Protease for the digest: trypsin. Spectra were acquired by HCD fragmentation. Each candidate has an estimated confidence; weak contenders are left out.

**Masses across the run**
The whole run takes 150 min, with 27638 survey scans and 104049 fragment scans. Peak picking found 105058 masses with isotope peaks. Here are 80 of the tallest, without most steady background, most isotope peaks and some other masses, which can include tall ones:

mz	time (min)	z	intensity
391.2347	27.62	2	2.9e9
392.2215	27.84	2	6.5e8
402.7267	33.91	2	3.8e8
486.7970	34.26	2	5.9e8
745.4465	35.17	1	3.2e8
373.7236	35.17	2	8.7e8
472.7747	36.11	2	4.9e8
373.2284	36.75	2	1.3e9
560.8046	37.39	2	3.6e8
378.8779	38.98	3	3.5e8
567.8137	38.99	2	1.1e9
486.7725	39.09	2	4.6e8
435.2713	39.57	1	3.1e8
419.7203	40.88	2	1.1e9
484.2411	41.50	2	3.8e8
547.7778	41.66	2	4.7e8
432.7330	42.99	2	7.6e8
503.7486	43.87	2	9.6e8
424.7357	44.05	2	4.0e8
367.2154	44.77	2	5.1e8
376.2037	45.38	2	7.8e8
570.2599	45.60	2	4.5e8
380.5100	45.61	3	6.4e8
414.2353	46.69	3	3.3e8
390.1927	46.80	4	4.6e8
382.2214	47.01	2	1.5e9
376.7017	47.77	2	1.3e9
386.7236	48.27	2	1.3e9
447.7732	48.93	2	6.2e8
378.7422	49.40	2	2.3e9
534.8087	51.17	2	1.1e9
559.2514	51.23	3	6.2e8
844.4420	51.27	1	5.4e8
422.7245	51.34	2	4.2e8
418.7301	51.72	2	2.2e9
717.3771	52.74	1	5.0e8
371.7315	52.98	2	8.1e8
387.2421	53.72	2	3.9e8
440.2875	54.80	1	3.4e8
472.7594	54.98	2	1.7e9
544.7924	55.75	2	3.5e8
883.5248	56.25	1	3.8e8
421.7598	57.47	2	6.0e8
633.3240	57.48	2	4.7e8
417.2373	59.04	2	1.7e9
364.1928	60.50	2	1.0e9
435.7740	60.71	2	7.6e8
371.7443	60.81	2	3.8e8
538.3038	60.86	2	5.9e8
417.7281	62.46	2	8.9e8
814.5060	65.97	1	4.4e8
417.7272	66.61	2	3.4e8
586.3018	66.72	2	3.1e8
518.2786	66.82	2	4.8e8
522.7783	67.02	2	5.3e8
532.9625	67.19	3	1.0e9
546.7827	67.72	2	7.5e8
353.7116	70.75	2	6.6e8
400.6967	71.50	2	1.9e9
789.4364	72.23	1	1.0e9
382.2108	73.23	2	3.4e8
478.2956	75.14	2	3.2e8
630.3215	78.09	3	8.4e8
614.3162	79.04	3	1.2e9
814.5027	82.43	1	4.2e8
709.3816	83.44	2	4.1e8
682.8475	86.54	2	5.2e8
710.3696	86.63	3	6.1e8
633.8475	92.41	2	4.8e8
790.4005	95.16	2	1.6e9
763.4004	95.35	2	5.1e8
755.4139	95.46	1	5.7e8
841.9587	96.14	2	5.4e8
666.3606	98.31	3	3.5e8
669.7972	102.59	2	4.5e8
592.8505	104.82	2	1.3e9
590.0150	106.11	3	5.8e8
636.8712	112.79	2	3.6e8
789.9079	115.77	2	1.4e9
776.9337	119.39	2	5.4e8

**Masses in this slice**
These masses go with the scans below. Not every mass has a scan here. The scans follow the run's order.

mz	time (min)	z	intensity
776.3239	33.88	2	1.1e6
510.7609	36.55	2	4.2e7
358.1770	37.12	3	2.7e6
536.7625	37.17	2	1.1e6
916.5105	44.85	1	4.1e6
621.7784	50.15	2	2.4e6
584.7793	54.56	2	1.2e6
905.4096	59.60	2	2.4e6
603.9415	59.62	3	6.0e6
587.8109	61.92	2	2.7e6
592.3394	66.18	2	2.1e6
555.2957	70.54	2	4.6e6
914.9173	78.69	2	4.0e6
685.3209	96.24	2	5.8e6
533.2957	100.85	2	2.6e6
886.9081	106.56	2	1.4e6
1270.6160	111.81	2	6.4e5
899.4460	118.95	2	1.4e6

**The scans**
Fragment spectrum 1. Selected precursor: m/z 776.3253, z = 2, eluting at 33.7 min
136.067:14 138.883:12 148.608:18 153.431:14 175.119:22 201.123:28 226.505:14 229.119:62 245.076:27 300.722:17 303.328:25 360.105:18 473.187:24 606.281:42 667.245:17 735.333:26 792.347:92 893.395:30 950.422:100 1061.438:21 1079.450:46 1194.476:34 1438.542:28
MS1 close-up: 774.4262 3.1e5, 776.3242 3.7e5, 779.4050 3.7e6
Best candidate: LDEDEGTGESSEQR
Confidence: 99%
Explained peaks:
m/z 175.119: y1
m/z 606.281: y5
m/z 735.333: y6
m/z 792.347: y7
m/z 893.395: y8
m/z 950.422: y9
m/z 1079.450: y10
m/z 1194.476: y11
m/z 1438.542: y13
m/z 229.119: b2
m/z 473.187: b4
m/z 1061.438: y10-H2O
m/z 201.123: a2
m/z 245.076: internal DE
m/z 360.105: internal DED

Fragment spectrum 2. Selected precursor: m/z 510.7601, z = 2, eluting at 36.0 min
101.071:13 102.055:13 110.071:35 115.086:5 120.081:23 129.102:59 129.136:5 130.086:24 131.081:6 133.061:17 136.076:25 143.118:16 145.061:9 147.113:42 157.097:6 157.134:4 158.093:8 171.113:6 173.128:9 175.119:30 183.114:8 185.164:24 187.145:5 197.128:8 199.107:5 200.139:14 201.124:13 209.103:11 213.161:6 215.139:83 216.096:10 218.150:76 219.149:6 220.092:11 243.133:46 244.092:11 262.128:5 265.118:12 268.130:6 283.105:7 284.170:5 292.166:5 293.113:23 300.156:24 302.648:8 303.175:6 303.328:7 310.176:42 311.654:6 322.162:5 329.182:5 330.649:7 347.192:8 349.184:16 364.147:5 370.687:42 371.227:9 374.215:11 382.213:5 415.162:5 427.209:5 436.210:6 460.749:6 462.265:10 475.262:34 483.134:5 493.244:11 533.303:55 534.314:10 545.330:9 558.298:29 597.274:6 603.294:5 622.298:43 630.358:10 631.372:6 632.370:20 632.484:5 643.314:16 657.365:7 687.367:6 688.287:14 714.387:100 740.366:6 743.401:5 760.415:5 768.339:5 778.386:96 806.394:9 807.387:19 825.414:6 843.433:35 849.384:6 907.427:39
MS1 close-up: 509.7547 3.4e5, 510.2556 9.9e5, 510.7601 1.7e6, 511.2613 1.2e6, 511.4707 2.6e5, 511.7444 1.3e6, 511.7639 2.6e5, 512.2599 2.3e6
Best candidate: IEGVM[Oxidation]TAQR
Confidence: 99%
Explained peaks:
m/z 175.119: y1
m/z 303.175: y2
m/z 374.215: y3
m/z 475.262: y4
m/z 622.298: y5
m/z 311.654: y5(2+)
m/z 778.386: y7
m/z 907.427: y8
m/z 243.133: b2
m/z 300.156: b3
m/z 158.093: y1-NH3
m/z 558.298: y5-CH4SO
m/z 302.648: y5-H2O(2+)
m/z 657.365: y6-CH4SO
m/z 714.387: y7-CH4SO
m/z 843.433: y8-CH4SO
m/z 215.139: a2
m/z 101.071: immonium Q
m/z 102.055: immonium E

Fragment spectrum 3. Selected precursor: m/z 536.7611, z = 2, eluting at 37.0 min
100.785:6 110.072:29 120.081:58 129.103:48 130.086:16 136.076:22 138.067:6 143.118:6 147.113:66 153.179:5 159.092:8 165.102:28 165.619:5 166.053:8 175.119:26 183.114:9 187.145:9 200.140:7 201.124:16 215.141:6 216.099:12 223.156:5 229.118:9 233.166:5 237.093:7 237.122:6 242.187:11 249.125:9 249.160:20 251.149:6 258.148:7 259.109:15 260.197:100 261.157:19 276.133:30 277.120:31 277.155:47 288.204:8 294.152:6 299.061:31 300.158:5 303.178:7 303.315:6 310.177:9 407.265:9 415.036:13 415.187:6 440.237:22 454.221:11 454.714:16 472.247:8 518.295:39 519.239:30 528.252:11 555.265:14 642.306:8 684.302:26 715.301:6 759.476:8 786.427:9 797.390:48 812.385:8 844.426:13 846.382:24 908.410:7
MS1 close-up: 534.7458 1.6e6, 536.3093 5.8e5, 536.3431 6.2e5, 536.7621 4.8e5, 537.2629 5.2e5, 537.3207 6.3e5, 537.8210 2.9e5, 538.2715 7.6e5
Best candidate: FQIEDHQR
Confidence: 99%
Explained peaks:
m/z 175.119: y1
m/z 303.178: y2
m/z 440.237: y3
m/z 555.265: y4
m/z 684.302: y5
m/z 797.390: y6
m/z 276.133: b2
m/z 454.221: y7-H2O(2+)
m/z 454.714: y7-NH3(2+)
m/z 259.109: b2-NH3
m/z 528.252: parent-NH3(2+)
m/z 110.072: immonium H
m/z 120.081: immonium F

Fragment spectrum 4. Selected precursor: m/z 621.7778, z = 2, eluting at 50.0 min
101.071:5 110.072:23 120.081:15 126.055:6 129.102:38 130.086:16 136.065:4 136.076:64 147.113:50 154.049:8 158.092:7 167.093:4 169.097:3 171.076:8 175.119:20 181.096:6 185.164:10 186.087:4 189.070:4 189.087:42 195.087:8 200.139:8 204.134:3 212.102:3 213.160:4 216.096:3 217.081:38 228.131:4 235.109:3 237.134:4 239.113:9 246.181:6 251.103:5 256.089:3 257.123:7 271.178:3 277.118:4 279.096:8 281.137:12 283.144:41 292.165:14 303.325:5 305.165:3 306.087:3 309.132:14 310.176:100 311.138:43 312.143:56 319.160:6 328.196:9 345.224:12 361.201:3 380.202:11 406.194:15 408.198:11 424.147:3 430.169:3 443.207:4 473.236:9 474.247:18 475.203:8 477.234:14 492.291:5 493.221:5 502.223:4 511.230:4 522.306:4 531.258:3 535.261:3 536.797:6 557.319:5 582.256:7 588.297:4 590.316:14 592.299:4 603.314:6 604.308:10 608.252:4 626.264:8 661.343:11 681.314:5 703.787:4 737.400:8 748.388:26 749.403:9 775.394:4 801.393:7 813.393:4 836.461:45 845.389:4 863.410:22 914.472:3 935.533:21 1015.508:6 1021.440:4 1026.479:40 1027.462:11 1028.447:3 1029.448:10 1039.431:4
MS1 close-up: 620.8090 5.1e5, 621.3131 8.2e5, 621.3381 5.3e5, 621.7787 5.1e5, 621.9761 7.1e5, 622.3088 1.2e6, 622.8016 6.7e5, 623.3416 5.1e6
Best candidate: SEYDSALASGDK
Confidence: 99%
Explained peaks:
m/z 147.113: y1
m/z 319.160: y3
m/z 406.194: y4
m/z 477.234: y5
m/z 590.316: y6
m/z 661.343: y7
m/z 748.388: y8
m/z 863.410: y9
m/z 1026.479: y10
m/z 217.081: b2
m/z 129.102: y1-H2O
m/z 130.086: y1-NH3
m/z 845.389: y9-H2O
m/z 189.087: a2
m/z 216.096: internal ASG
m/z 136.076: immonium Y

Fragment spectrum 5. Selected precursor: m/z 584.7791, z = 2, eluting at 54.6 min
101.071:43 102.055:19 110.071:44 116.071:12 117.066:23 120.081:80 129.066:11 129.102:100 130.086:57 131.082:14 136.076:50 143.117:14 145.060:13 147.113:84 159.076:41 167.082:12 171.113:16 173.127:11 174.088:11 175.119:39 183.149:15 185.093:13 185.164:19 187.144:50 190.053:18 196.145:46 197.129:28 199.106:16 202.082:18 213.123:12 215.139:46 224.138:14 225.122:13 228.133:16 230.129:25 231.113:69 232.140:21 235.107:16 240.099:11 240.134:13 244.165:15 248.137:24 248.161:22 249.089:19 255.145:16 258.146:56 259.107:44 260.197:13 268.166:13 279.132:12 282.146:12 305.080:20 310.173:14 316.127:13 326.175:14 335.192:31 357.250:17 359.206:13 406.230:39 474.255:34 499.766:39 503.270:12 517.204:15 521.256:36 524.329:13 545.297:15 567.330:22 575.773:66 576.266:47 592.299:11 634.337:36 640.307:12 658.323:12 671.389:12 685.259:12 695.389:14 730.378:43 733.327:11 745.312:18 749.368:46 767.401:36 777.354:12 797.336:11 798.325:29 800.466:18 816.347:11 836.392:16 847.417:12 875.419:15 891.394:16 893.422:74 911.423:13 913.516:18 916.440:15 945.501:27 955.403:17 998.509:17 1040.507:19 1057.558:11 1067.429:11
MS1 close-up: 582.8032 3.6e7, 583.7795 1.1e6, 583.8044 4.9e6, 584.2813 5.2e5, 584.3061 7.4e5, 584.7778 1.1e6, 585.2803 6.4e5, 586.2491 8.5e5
Best candidate: QFGSDLDASTK
Confidence: 99%
Explained peaks:
m/z 147.113: y1
m/z 248.161: y2
m/z 335.192: y3
m/z 406.230: y4
m/z 521.256: y5
m/z 634.337: y6
m/z 749.368: y7
m/z 836.392: y8
m/z 893.422: y9
m/z 129.102: y1-H2O
m/z 130.086: y1-NH3
m/z 875.419: y9-H2O
m/z 259.107: b2-NH3
m/z 316.127: b3-NH3
m/z 517.204: b5-H2O
m/z 745.312: b7-H2O
m/z 816.347: b8-H2O
m/z 101.071: a1
m/z 248.137: a2
m/z 575.773: parent-H2O(2+)
m/z 576.266: parent-NH3(2+)
m/z 120.081: immonium F

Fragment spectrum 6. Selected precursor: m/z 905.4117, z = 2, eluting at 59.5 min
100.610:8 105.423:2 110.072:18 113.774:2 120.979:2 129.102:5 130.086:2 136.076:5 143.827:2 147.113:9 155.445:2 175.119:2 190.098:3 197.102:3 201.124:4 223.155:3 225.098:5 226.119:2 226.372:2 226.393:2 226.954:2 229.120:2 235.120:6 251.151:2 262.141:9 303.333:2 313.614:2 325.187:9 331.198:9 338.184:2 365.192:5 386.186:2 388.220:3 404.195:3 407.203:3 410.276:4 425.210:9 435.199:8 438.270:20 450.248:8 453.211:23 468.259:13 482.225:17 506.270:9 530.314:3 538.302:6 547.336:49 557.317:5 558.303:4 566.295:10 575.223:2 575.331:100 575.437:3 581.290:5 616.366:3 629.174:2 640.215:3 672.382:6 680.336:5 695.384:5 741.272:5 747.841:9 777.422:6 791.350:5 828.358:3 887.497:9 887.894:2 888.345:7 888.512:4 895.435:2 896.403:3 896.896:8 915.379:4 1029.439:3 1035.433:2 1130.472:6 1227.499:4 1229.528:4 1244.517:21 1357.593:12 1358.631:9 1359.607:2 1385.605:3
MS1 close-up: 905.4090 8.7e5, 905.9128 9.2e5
Best candidate: DLSHINTNSSC[Carbamidomethyl]VGYDK
Confidence: 99%
Explained peaks:
m/z 147.113: y1
m/z 262.141: y2
m/z 425.210: y3
m/z 482.225: y4
m/z 581.290: y5
m/z 828.358: y7
m/z 915.379: y8
m/z 1029.439: y9
m/z 1130.472: y10
m/z 1244.517: y11
m/z 1357.593: y12
m/z 747.841: y13(2+)
m/z 791.350: y14(2+)
m/z 229.120: b2
m/z 453.211: b4
m/z 566.295: b5
m/z 680.336: b6
m/z 895.435: b8
m/z 1229.528: b11
m/z 1385.605: b13
m/z 129.102: y1-H2O
m/z 130.086: y1-NH3
m/z 1227.499: y11-NH3
m/z 435.199: b4-H2O
m/z 201.124: a2
m/z 538.302: a5
m/z 896.403: parent-H2O(2+)
m/z 896.896: parent-NH3(2+)
m/z 338.184: internal LSH
m/z 365.192: internal HIN
m/z 110.072: immonium H
m/z 136.076: immonium Y

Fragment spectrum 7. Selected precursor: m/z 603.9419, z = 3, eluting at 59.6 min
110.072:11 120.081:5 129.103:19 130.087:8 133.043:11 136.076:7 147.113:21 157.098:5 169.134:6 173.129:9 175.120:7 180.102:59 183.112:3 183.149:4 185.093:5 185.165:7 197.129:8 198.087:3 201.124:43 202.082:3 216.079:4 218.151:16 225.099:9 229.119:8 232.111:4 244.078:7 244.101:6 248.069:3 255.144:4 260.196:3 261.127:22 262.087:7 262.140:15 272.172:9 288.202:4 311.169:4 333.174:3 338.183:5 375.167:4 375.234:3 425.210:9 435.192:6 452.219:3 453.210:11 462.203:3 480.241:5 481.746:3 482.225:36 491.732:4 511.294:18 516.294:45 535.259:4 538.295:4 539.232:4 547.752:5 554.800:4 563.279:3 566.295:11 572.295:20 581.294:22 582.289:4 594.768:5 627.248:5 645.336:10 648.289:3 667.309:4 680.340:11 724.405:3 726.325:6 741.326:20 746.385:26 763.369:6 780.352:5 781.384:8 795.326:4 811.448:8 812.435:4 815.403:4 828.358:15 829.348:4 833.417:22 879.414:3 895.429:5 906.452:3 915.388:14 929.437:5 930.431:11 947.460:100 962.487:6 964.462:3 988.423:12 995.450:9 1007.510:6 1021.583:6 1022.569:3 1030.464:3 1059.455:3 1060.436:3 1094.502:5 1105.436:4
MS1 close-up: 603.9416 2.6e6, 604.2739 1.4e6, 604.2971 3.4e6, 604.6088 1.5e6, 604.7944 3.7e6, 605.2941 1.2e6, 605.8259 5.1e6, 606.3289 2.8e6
Same neutral mass as scan 6, at another charge and at about the same time. Recurring here: scan 6's b6, b8, y1, y2, y4, y5, y7 and y8.
Best candidate: DLSHINTNSSC[Carbamidomethyl]VGYDK
Confidence: 99%
Explained peaks:
m/z 147.113: y1
m/z 262.140: y2
m/z 482.225: y4
m/z 581.294: y5
m/z 741.326: y6
m/z 828.358: y7
m/z 915.388: y8
m/z 229.119: b2
m/z 453.210: b4
m/z 566.295: b5
m/z 680.340: b6
m/z 781.384: b7
m/z 895.429: b8
m/z 491.732: b9(2+)
m/z 129.103: y1-H2O
m/z 130.087: y1-NH3
m/z 563.279: y5-H2O
m/z 763.369: b7-H2O
m/z 201.124: a2
m/z 338.183: internal LSH
m/z 435.192: internal VGYD
m/z 110.072: immonium H
m/z 133.043: immonium C(cam)
m/z 136.076: immonium Y
Apparently also in the isolation window: LM[Oxidation]NSTEPFPR (2+, m/z 604.29): y1 175.120, b2 261.127, y2 272.172, b4 462.203, y4 516.294, y5 645.336, y6 746.385, y7 833.417, y8 947.460, y9 1094.502

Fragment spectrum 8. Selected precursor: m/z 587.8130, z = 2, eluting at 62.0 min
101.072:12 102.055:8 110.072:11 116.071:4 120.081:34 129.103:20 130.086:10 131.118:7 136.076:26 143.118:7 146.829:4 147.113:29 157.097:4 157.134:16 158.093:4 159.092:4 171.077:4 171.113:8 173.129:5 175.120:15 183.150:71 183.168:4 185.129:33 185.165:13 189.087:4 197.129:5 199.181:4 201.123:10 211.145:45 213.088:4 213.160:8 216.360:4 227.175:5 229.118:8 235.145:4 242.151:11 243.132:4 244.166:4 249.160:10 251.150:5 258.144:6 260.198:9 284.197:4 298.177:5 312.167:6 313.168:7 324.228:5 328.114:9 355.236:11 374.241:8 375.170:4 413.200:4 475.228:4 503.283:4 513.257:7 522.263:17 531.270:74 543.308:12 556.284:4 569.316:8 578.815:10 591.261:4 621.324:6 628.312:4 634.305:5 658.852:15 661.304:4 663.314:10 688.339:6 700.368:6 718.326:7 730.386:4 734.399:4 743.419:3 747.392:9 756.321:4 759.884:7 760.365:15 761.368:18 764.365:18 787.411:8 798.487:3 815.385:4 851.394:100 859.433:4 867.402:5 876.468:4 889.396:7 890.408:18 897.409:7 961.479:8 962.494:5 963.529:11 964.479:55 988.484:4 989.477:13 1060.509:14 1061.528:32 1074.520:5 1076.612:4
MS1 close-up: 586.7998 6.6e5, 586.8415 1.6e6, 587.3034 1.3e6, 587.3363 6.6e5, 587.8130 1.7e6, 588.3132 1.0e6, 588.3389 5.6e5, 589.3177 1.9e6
Best candidate: IPLSTC[Carbamidomethyl]EGGLK
Confidence: 99%
Explained peaks:
m/z 147.113: y1
m/z 260.198: y2
m/z 374.241: y4
m/z 503.283: y5
m/z 663.314: y6
m/z 764.365: y7
m/z 851.394: y8
m/z 964.479: y9
m/z 1061.528: y10
m/z 531.270: y10(2+)
m/z 211.145: b2
m/z 324.228: b3
m/z 129.103: y1-H2O
m/z 130.086: y1-NH3
m/z 522.263: y10-H2O(2+)
m/z 897.409: b9-H2O
m/z 183.150: a2
m/z 143.118: internal GL-CO
m/z 171.077: internal ST-H2O
m/z 171.113: internal GL
m/z 173.129: internal LS-CO
m/z 189.087: internal ST
m/z 201.123: internal LS
m/z 298.177: internal PLS
m/z 102.055: immonium E

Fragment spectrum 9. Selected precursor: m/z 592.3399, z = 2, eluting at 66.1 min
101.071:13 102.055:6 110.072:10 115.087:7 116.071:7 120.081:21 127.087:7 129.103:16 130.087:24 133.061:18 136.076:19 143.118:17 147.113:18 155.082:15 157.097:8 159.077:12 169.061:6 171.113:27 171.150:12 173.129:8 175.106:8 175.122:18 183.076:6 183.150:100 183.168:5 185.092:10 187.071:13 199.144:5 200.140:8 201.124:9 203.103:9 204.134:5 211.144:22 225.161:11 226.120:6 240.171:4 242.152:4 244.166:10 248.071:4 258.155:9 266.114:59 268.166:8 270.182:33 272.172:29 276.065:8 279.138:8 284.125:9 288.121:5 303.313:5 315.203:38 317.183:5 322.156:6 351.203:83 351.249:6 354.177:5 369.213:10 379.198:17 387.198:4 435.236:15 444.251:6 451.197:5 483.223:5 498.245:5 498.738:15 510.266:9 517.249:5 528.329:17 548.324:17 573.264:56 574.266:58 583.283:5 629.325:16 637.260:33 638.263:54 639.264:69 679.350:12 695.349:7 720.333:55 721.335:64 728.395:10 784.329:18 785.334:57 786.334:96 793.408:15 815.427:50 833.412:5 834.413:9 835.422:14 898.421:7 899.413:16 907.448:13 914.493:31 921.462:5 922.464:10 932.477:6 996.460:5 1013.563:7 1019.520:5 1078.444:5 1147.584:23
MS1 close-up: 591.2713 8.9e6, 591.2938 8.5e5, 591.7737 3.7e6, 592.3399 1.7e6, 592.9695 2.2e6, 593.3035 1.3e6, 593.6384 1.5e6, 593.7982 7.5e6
Best candidate: GLVVSVNAEPAK
Confidence: 99%
Explained peaks:
m/z 147.113: y1
m/z 315.203: y3
m/z 444.251: y4
m/z 629.325: y6
m/z 728.395: y7
m/z 815.427: y8
m/z 914.493: y9
m/z 1013.563: y10
m/z 171.113: b2
m/z 270.182: b3
m/z 129.103: y1-H2O
m/z 130.087: y1-NH3
m/z 200.140: y2-H2O
m/z 201.124: y2-NH3
m/z 143.118: a2
m/z 102.055: immonium E

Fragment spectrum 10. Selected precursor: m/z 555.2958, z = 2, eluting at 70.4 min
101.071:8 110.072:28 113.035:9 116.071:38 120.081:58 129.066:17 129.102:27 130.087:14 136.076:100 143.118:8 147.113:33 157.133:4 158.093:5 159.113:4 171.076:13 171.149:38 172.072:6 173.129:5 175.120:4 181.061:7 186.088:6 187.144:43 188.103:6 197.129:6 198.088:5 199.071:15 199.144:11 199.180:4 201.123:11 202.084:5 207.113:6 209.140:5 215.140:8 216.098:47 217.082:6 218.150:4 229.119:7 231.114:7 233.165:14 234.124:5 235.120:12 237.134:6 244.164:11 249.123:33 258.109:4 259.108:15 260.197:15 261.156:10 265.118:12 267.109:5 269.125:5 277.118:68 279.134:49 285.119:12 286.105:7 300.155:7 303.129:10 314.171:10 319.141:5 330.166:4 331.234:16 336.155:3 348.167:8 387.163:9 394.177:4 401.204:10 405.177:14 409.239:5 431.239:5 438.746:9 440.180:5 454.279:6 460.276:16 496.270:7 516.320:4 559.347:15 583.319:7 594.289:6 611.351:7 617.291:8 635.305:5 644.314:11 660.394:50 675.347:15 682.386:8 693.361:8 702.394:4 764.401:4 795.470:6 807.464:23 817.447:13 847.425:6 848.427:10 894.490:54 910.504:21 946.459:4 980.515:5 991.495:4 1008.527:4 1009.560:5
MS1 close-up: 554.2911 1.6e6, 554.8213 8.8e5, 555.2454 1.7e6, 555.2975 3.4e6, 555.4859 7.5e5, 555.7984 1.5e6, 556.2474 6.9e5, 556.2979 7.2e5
Best candidate: TNSFTVEALK
Confidence: 99%
Explained peaks:
m/z 147.113: y1
m/z 260.197: y2
m/z 331.234: y3
m/z 460.276: y4
m/z 559.347: y5
m/z 660.394: y6
m/z 807.464: y7
m/z 894.490: y8
m/z 1008.527: y9
m/z 216.098: b2
m/z 303.129: b3
m/z 129.102: y1-H2O
m/z 130.087: y1-NH3
m/z 438.746: y8-H2O(2+)
m/z 198.088: b2-H2O
m/z 199.071: b2-NH3
m/z 285.119: b3-H2O
m/z 286.105: b3-NH3
m/z 946.459: b9-NH3
m/z 188.103: a2
m/z 300.155: internal VEA
m/z 314.171: internal EAL
m/z 330.166: internal TVE
m/z 336.155: internal SFT
m/z 401.204: internal TVEA
m/z 120.081: immonium F

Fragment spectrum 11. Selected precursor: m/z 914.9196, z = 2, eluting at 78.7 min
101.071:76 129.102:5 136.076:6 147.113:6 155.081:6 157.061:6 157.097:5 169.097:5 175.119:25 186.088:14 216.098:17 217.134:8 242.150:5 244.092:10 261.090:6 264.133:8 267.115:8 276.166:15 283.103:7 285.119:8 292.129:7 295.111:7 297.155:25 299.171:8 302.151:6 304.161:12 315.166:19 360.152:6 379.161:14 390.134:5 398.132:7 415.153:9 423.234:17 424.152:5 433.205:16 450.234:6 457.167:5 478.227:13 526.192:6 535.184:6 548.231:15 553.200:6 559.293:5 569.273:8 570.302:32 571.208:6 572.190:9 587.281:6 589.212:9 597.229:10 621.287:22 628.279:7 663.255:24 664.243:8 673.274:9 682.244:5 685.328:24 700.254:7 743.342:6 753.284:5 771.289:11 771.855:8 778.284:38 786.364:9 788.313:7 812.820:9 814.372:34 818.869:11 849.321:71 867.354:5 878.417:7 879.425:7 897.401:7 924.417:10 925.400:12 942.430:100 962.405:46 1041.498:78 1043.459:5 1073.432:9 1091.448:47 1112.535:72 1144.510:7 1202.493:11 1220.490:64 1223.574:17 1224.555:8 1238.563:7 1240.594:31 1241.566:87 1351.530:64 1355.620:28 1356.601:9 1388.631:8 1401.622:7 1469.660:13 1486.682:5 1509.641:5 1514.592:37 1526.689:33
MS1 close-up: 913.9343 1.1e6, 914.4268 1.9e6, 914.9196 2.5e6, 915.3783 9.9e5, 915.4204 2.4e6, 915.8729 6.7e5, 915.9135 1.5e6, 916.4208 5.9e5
Best candidate: SSQGNDQAVQEDFFTR
Confidence: 90%
Explained peaks:
m/z 175.119: y1
m/z 276.166: y2
m/z 423.234: y3
m/z 570.302: y4
m/z 685.328: y5
m/z 814.372: y6
m/z 942.430: y7
m/z 1041.498: y8
m/z 1112.535: y9
m/z 1240.594: y10
m/z 1355.620: y11
m/z 1469.660: y12
m/z 1526.689: y13
m/z 360.152: b4
m/z 788.313: b8
m/z 924.417: y7-H2O
m/z 925.400: y7-NH3
m/z 1223.574: y10-NH3
m/z 818.869: y14-H2O(2+)
m/z 157.061: b2-H2O
m/z 285.119: b3-H2O
m/z 457.167: b5-NH3
m/z 571.208: b6-H2O
m/z 572.190: b6-NH3
m/z 700.254: b7-NH3
m/z 771.289: b8-NH3
m/z 299.171: internal QAV
m/z 415.153: internal QGND
m/z 101.071: immonium Q

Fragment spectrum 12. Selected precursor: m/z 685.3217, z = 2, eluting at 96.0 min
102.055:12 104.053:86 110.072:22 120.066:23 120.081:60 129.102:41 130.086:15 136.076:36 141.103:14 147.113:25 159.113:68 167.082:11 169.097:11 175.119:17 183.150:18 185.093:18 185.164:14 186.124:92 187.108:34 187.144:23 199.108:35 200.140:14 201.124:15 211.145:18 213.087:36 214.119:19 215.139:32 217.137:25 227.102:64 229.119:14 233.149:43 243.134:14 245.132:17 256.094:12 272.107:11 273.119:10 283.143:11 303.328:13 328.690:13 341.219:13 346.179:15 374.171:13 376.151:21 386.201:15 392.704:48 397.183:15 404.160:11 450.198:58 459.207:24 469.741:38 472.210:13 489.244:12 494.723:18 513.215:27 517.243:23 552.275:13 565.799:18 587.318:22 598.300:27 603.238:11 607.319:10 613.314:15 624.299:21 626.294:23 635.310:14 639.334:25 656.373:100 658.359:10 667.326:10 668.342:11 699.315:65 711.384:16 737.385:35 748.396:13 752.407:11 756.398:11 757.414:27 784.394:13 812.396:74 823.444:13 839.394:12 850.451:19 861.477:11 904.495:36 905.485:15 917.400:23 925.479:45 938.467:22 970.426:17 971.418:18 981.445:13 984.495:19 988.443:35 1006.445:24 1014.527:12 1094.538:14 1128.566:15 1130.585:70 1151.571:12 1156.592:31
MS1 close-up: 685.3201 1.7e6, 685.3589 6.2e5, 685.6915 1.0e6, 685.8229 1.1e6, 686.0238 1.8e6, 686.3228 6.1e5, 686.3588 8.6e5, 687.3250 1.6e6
Best candidate: MSANISETTAMIT
Confidence: 90%
Explained peaks:
m/z 120.066: y1
m/z 233.149: y2
m/z 1151.571: y11
m/z 404.160: b4
m/z 517.243: b5
m/z 1006.445: b10
m/z 102.055: y1-H2O
m/z 215.139: y2-H2O
m/z 346.179: y3-H2O
m/z 272.107: b3-H2O
m/z 917.400: b9-H2O
m/z 988.443: b10-H2O
m/z 104.053: immonium M

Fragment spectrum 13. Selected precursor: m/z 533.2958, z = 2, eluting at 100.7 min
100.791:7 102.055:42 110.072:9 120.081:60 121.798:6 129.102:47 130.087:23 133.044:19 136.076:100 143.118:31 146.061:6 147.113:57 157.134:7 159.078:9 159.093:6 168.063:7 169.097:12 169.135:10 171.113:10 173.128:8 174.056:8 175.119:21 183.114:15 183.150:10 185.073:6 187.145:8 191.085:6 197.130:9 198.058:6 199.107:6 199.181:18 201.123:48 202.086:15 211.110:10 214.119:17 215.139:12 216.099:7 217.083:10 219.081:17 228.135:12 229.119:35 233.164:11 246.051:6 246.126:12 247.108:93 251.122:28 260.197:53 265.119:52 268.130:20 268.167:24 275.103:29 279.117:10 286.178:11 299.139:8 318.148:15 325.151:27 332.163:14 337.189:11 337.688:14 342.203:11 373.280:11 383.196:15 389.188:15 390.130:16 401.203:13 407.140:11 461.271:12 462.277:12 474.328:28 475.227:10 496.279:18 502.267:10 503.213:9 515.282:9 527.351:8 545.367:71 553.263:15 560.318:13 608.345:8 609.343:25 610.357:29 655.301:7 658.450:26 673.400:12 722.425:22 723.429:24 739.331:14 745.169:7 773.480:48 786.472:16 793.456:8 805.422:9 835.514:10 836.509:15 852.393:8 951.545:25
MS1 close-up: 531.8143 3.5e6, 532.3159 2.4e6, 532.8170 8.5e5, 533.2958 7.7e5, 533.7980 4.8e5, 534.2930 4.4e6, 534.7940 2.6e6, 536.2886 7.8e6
Best candidate: EYDLATILK
Confidence: 99%
Explained peaks:
m/z 147.113: y1
m/z 260.197: y2
m/z 373.280: y3
m/z 474.328: y4
m/z 545.367: y5
m/z 658.450: y6
m/z 773.480: y7
m/z 129.102: y1-H2O
m/z 130.087: y1-NH3
m/z 527.351: y5-H2O
m/z 275.103: b2-H2O
m/z 390.130: b3-H2O
m/z 503.213: b4-H2O
m/z 102.055: a1
m/z 265.119: a2
m/z 268.167: internal LAT-H2O
m/z 286.178: internal LAT
m/z 401.203: internal DLAT
m/z 136.076: immonium Y

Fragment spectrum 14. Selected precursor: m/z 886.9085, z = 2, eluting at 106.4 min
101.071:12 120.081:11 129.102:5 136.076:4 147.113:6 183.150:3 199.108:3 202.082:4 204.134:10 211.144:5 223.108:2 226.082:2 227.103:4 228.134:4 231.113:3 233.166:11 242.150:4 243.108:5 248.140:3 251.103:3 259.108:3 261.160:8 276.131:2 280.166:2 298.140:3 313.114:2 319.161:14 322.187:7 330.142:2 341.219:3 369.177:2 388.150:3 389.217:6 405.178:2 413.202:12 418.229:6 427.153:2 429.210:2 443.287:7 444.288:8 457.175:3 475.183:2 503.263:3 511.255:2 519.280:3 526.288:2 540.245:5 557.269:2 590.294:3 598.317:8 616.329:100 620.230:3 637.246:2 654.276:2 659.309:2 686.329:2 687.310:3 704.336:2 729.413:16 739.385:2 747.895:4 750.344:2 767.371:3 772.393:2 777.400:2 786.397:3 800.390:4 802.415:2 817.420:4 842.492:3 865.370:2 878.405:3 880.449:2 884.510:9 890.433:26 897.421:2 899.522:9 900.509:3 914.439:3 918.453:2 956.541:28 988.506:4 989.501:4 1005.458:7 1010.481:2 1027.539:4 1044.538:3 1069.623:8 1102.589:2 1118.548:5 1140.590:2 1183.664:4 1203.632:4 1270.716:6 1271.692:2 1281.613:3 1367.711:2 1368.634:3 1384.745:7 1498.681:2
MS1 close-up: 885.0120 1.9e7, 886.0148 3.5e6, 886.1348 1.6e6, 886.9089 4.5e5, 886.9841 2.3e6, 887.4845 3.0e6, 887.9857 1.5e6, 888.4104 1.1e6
Best candidate: QFESYIDPEINDFR
Confidence: 95%
Explained peaks:
m/z 322.187: y2
m/z 890.433: y7
m/z 1005.458: y8
m/z 1118.548: y9
m/z 1281.613: y10
m/z 1368.634: y11
m/z 276.131: b2
m/z 405.178: b3
m/z 259.108: b2-NH3
m/z 388.150: b3-NH3
m/z 475.183: b4-NH3
m/z 750.344: b6-H2O
m/z 865.370: b7-H2O
m/z 101.071: a1
m/z 248.140: a2
m/z 878.405: parent-NH3(2+)
m/z 120.081: immonium F
m/z 136.076: immonium Y

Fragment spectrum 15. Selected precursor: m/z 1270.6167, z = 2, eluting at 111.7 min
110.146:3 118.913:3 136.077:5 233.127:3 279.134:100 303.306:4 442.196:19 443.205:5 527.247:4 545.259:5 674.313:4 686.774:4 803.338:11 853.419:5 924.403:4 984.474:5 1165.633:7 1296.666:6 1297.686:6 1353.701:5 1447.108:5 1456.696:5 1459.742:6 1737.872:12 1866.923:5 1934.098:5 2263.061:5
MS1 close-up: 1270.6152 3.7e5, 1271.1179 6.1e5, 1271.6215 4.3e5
Best candidate: AGSSELEEPIAIRPTSETVMYPY
Confidence: 90%
Explained peaks:
m/z 279.134: y2
m/z 442.196: y3
m/z 1456.696: y12
m/z 1737.872: y15
m/z 1866.923: y16
m/z 545.259: b6
m/z 803.338: b8
m/z 1353.701: b13
m/z 527.247: b6-H2O
m/z 136.077: immonium Y

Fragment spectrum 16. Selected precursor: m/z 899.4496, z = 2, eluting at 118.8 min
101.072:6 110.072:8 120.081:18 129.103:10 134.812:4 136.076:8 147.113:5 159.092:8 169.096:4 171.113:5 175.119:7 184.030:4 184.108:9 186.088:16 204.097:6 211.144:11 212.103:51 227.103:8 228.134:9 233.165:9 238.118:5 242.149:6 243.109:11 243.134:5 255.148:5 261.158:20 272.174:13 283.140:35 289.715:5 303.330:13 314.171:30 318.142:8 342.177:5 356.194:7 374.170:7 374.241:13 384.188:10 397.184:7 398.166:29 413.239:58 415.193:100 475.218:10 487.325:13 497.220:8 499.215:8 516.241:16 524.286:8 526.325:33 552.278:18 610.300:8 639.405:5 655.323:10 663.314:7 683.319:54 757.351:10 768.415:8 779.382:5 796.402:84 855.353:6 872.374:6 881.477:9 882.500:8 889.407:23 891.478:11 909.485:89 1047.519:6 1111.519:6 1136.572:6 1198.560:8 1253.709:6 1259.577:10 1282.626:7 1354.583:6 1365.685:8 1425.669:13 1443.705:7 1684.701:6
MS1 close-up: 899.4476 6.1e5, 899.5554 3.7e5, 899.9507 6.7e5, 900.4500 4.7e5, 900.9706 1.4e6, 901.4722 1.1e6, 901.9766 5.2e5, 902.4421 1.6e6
Best candidate: SVIDHMIIPEFTPNAN
Confidence: 99%
Explained peaks:
m/z 204.097: y2
m/z 318.142: y3
m/z 415.193: y4
m/z 516.241: y5
m/z 663.314: y6
m/z 889.407: y8
m/z 552.278: b5
m/z 683.319: b6
m/z 796.402: b7
m/z 909.485: b8
m/z 186.088: y2-H2O
m/z 397.184: y4-H2O
m/z 398.166: y4-NH3
m/z 499.215: y5-NH3
m/z 872.374: y8-NH3
m/z 169.096: b2-H2O
m/z 891.478: b8-H2O
m/z 1365.685: b12-H2O
m/z 524.286: a5
m/z 655.323: a6
m/z 184.108: internal PN-CO
m/z 211.144: internal IP
m/z 212.103: internal PN
m/z 227.103: internal PE
m/z 283.140: internal PNA
m/z 374.170: internal PEF
m/z 384.188: internal TPNA
m/z 475.218: internal PEFT
m/z 497.220: internal IDHM
m/z 110.072: immonium H
m/z 120.081: immonium F

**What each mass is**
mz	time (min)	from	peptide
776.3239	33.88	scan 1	LDEDEGTGESSEQR
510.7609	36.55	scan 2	IEGVM[Oxidation]TAQR
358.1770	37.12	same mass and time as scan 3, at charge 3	FQIEDHQR
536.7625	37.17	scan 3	FQIEDHQR
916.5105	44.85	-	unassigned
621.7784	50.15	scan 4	SEYDSALASGDK
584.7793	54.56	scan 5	QFGSDLDASTK
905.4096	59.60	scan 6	DLSHINTNSSC[Carbamidomethyl]VGYDK
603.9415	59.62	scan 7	DLSHINTNSSC[Carbamidomethyl]VGYDK
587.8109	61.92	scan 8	IPLSTC[Carbamidomethyl]EGGLK
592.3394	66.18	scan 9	GLVVSVNAEPAK
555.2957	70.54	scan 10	TNSFTVEALK
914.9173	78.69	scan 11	SSQGNDQAVQEDFFTR
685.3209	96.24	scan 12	MSANISETTAMIT
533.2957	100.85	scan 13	EYDLATILK
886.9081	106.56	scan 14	QFESYIDPEINDFR
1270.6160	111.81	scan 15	AGSSELEEPIAIRPTSETVMYPY
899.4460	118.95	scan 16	SVIDHMIIPEFTPNAN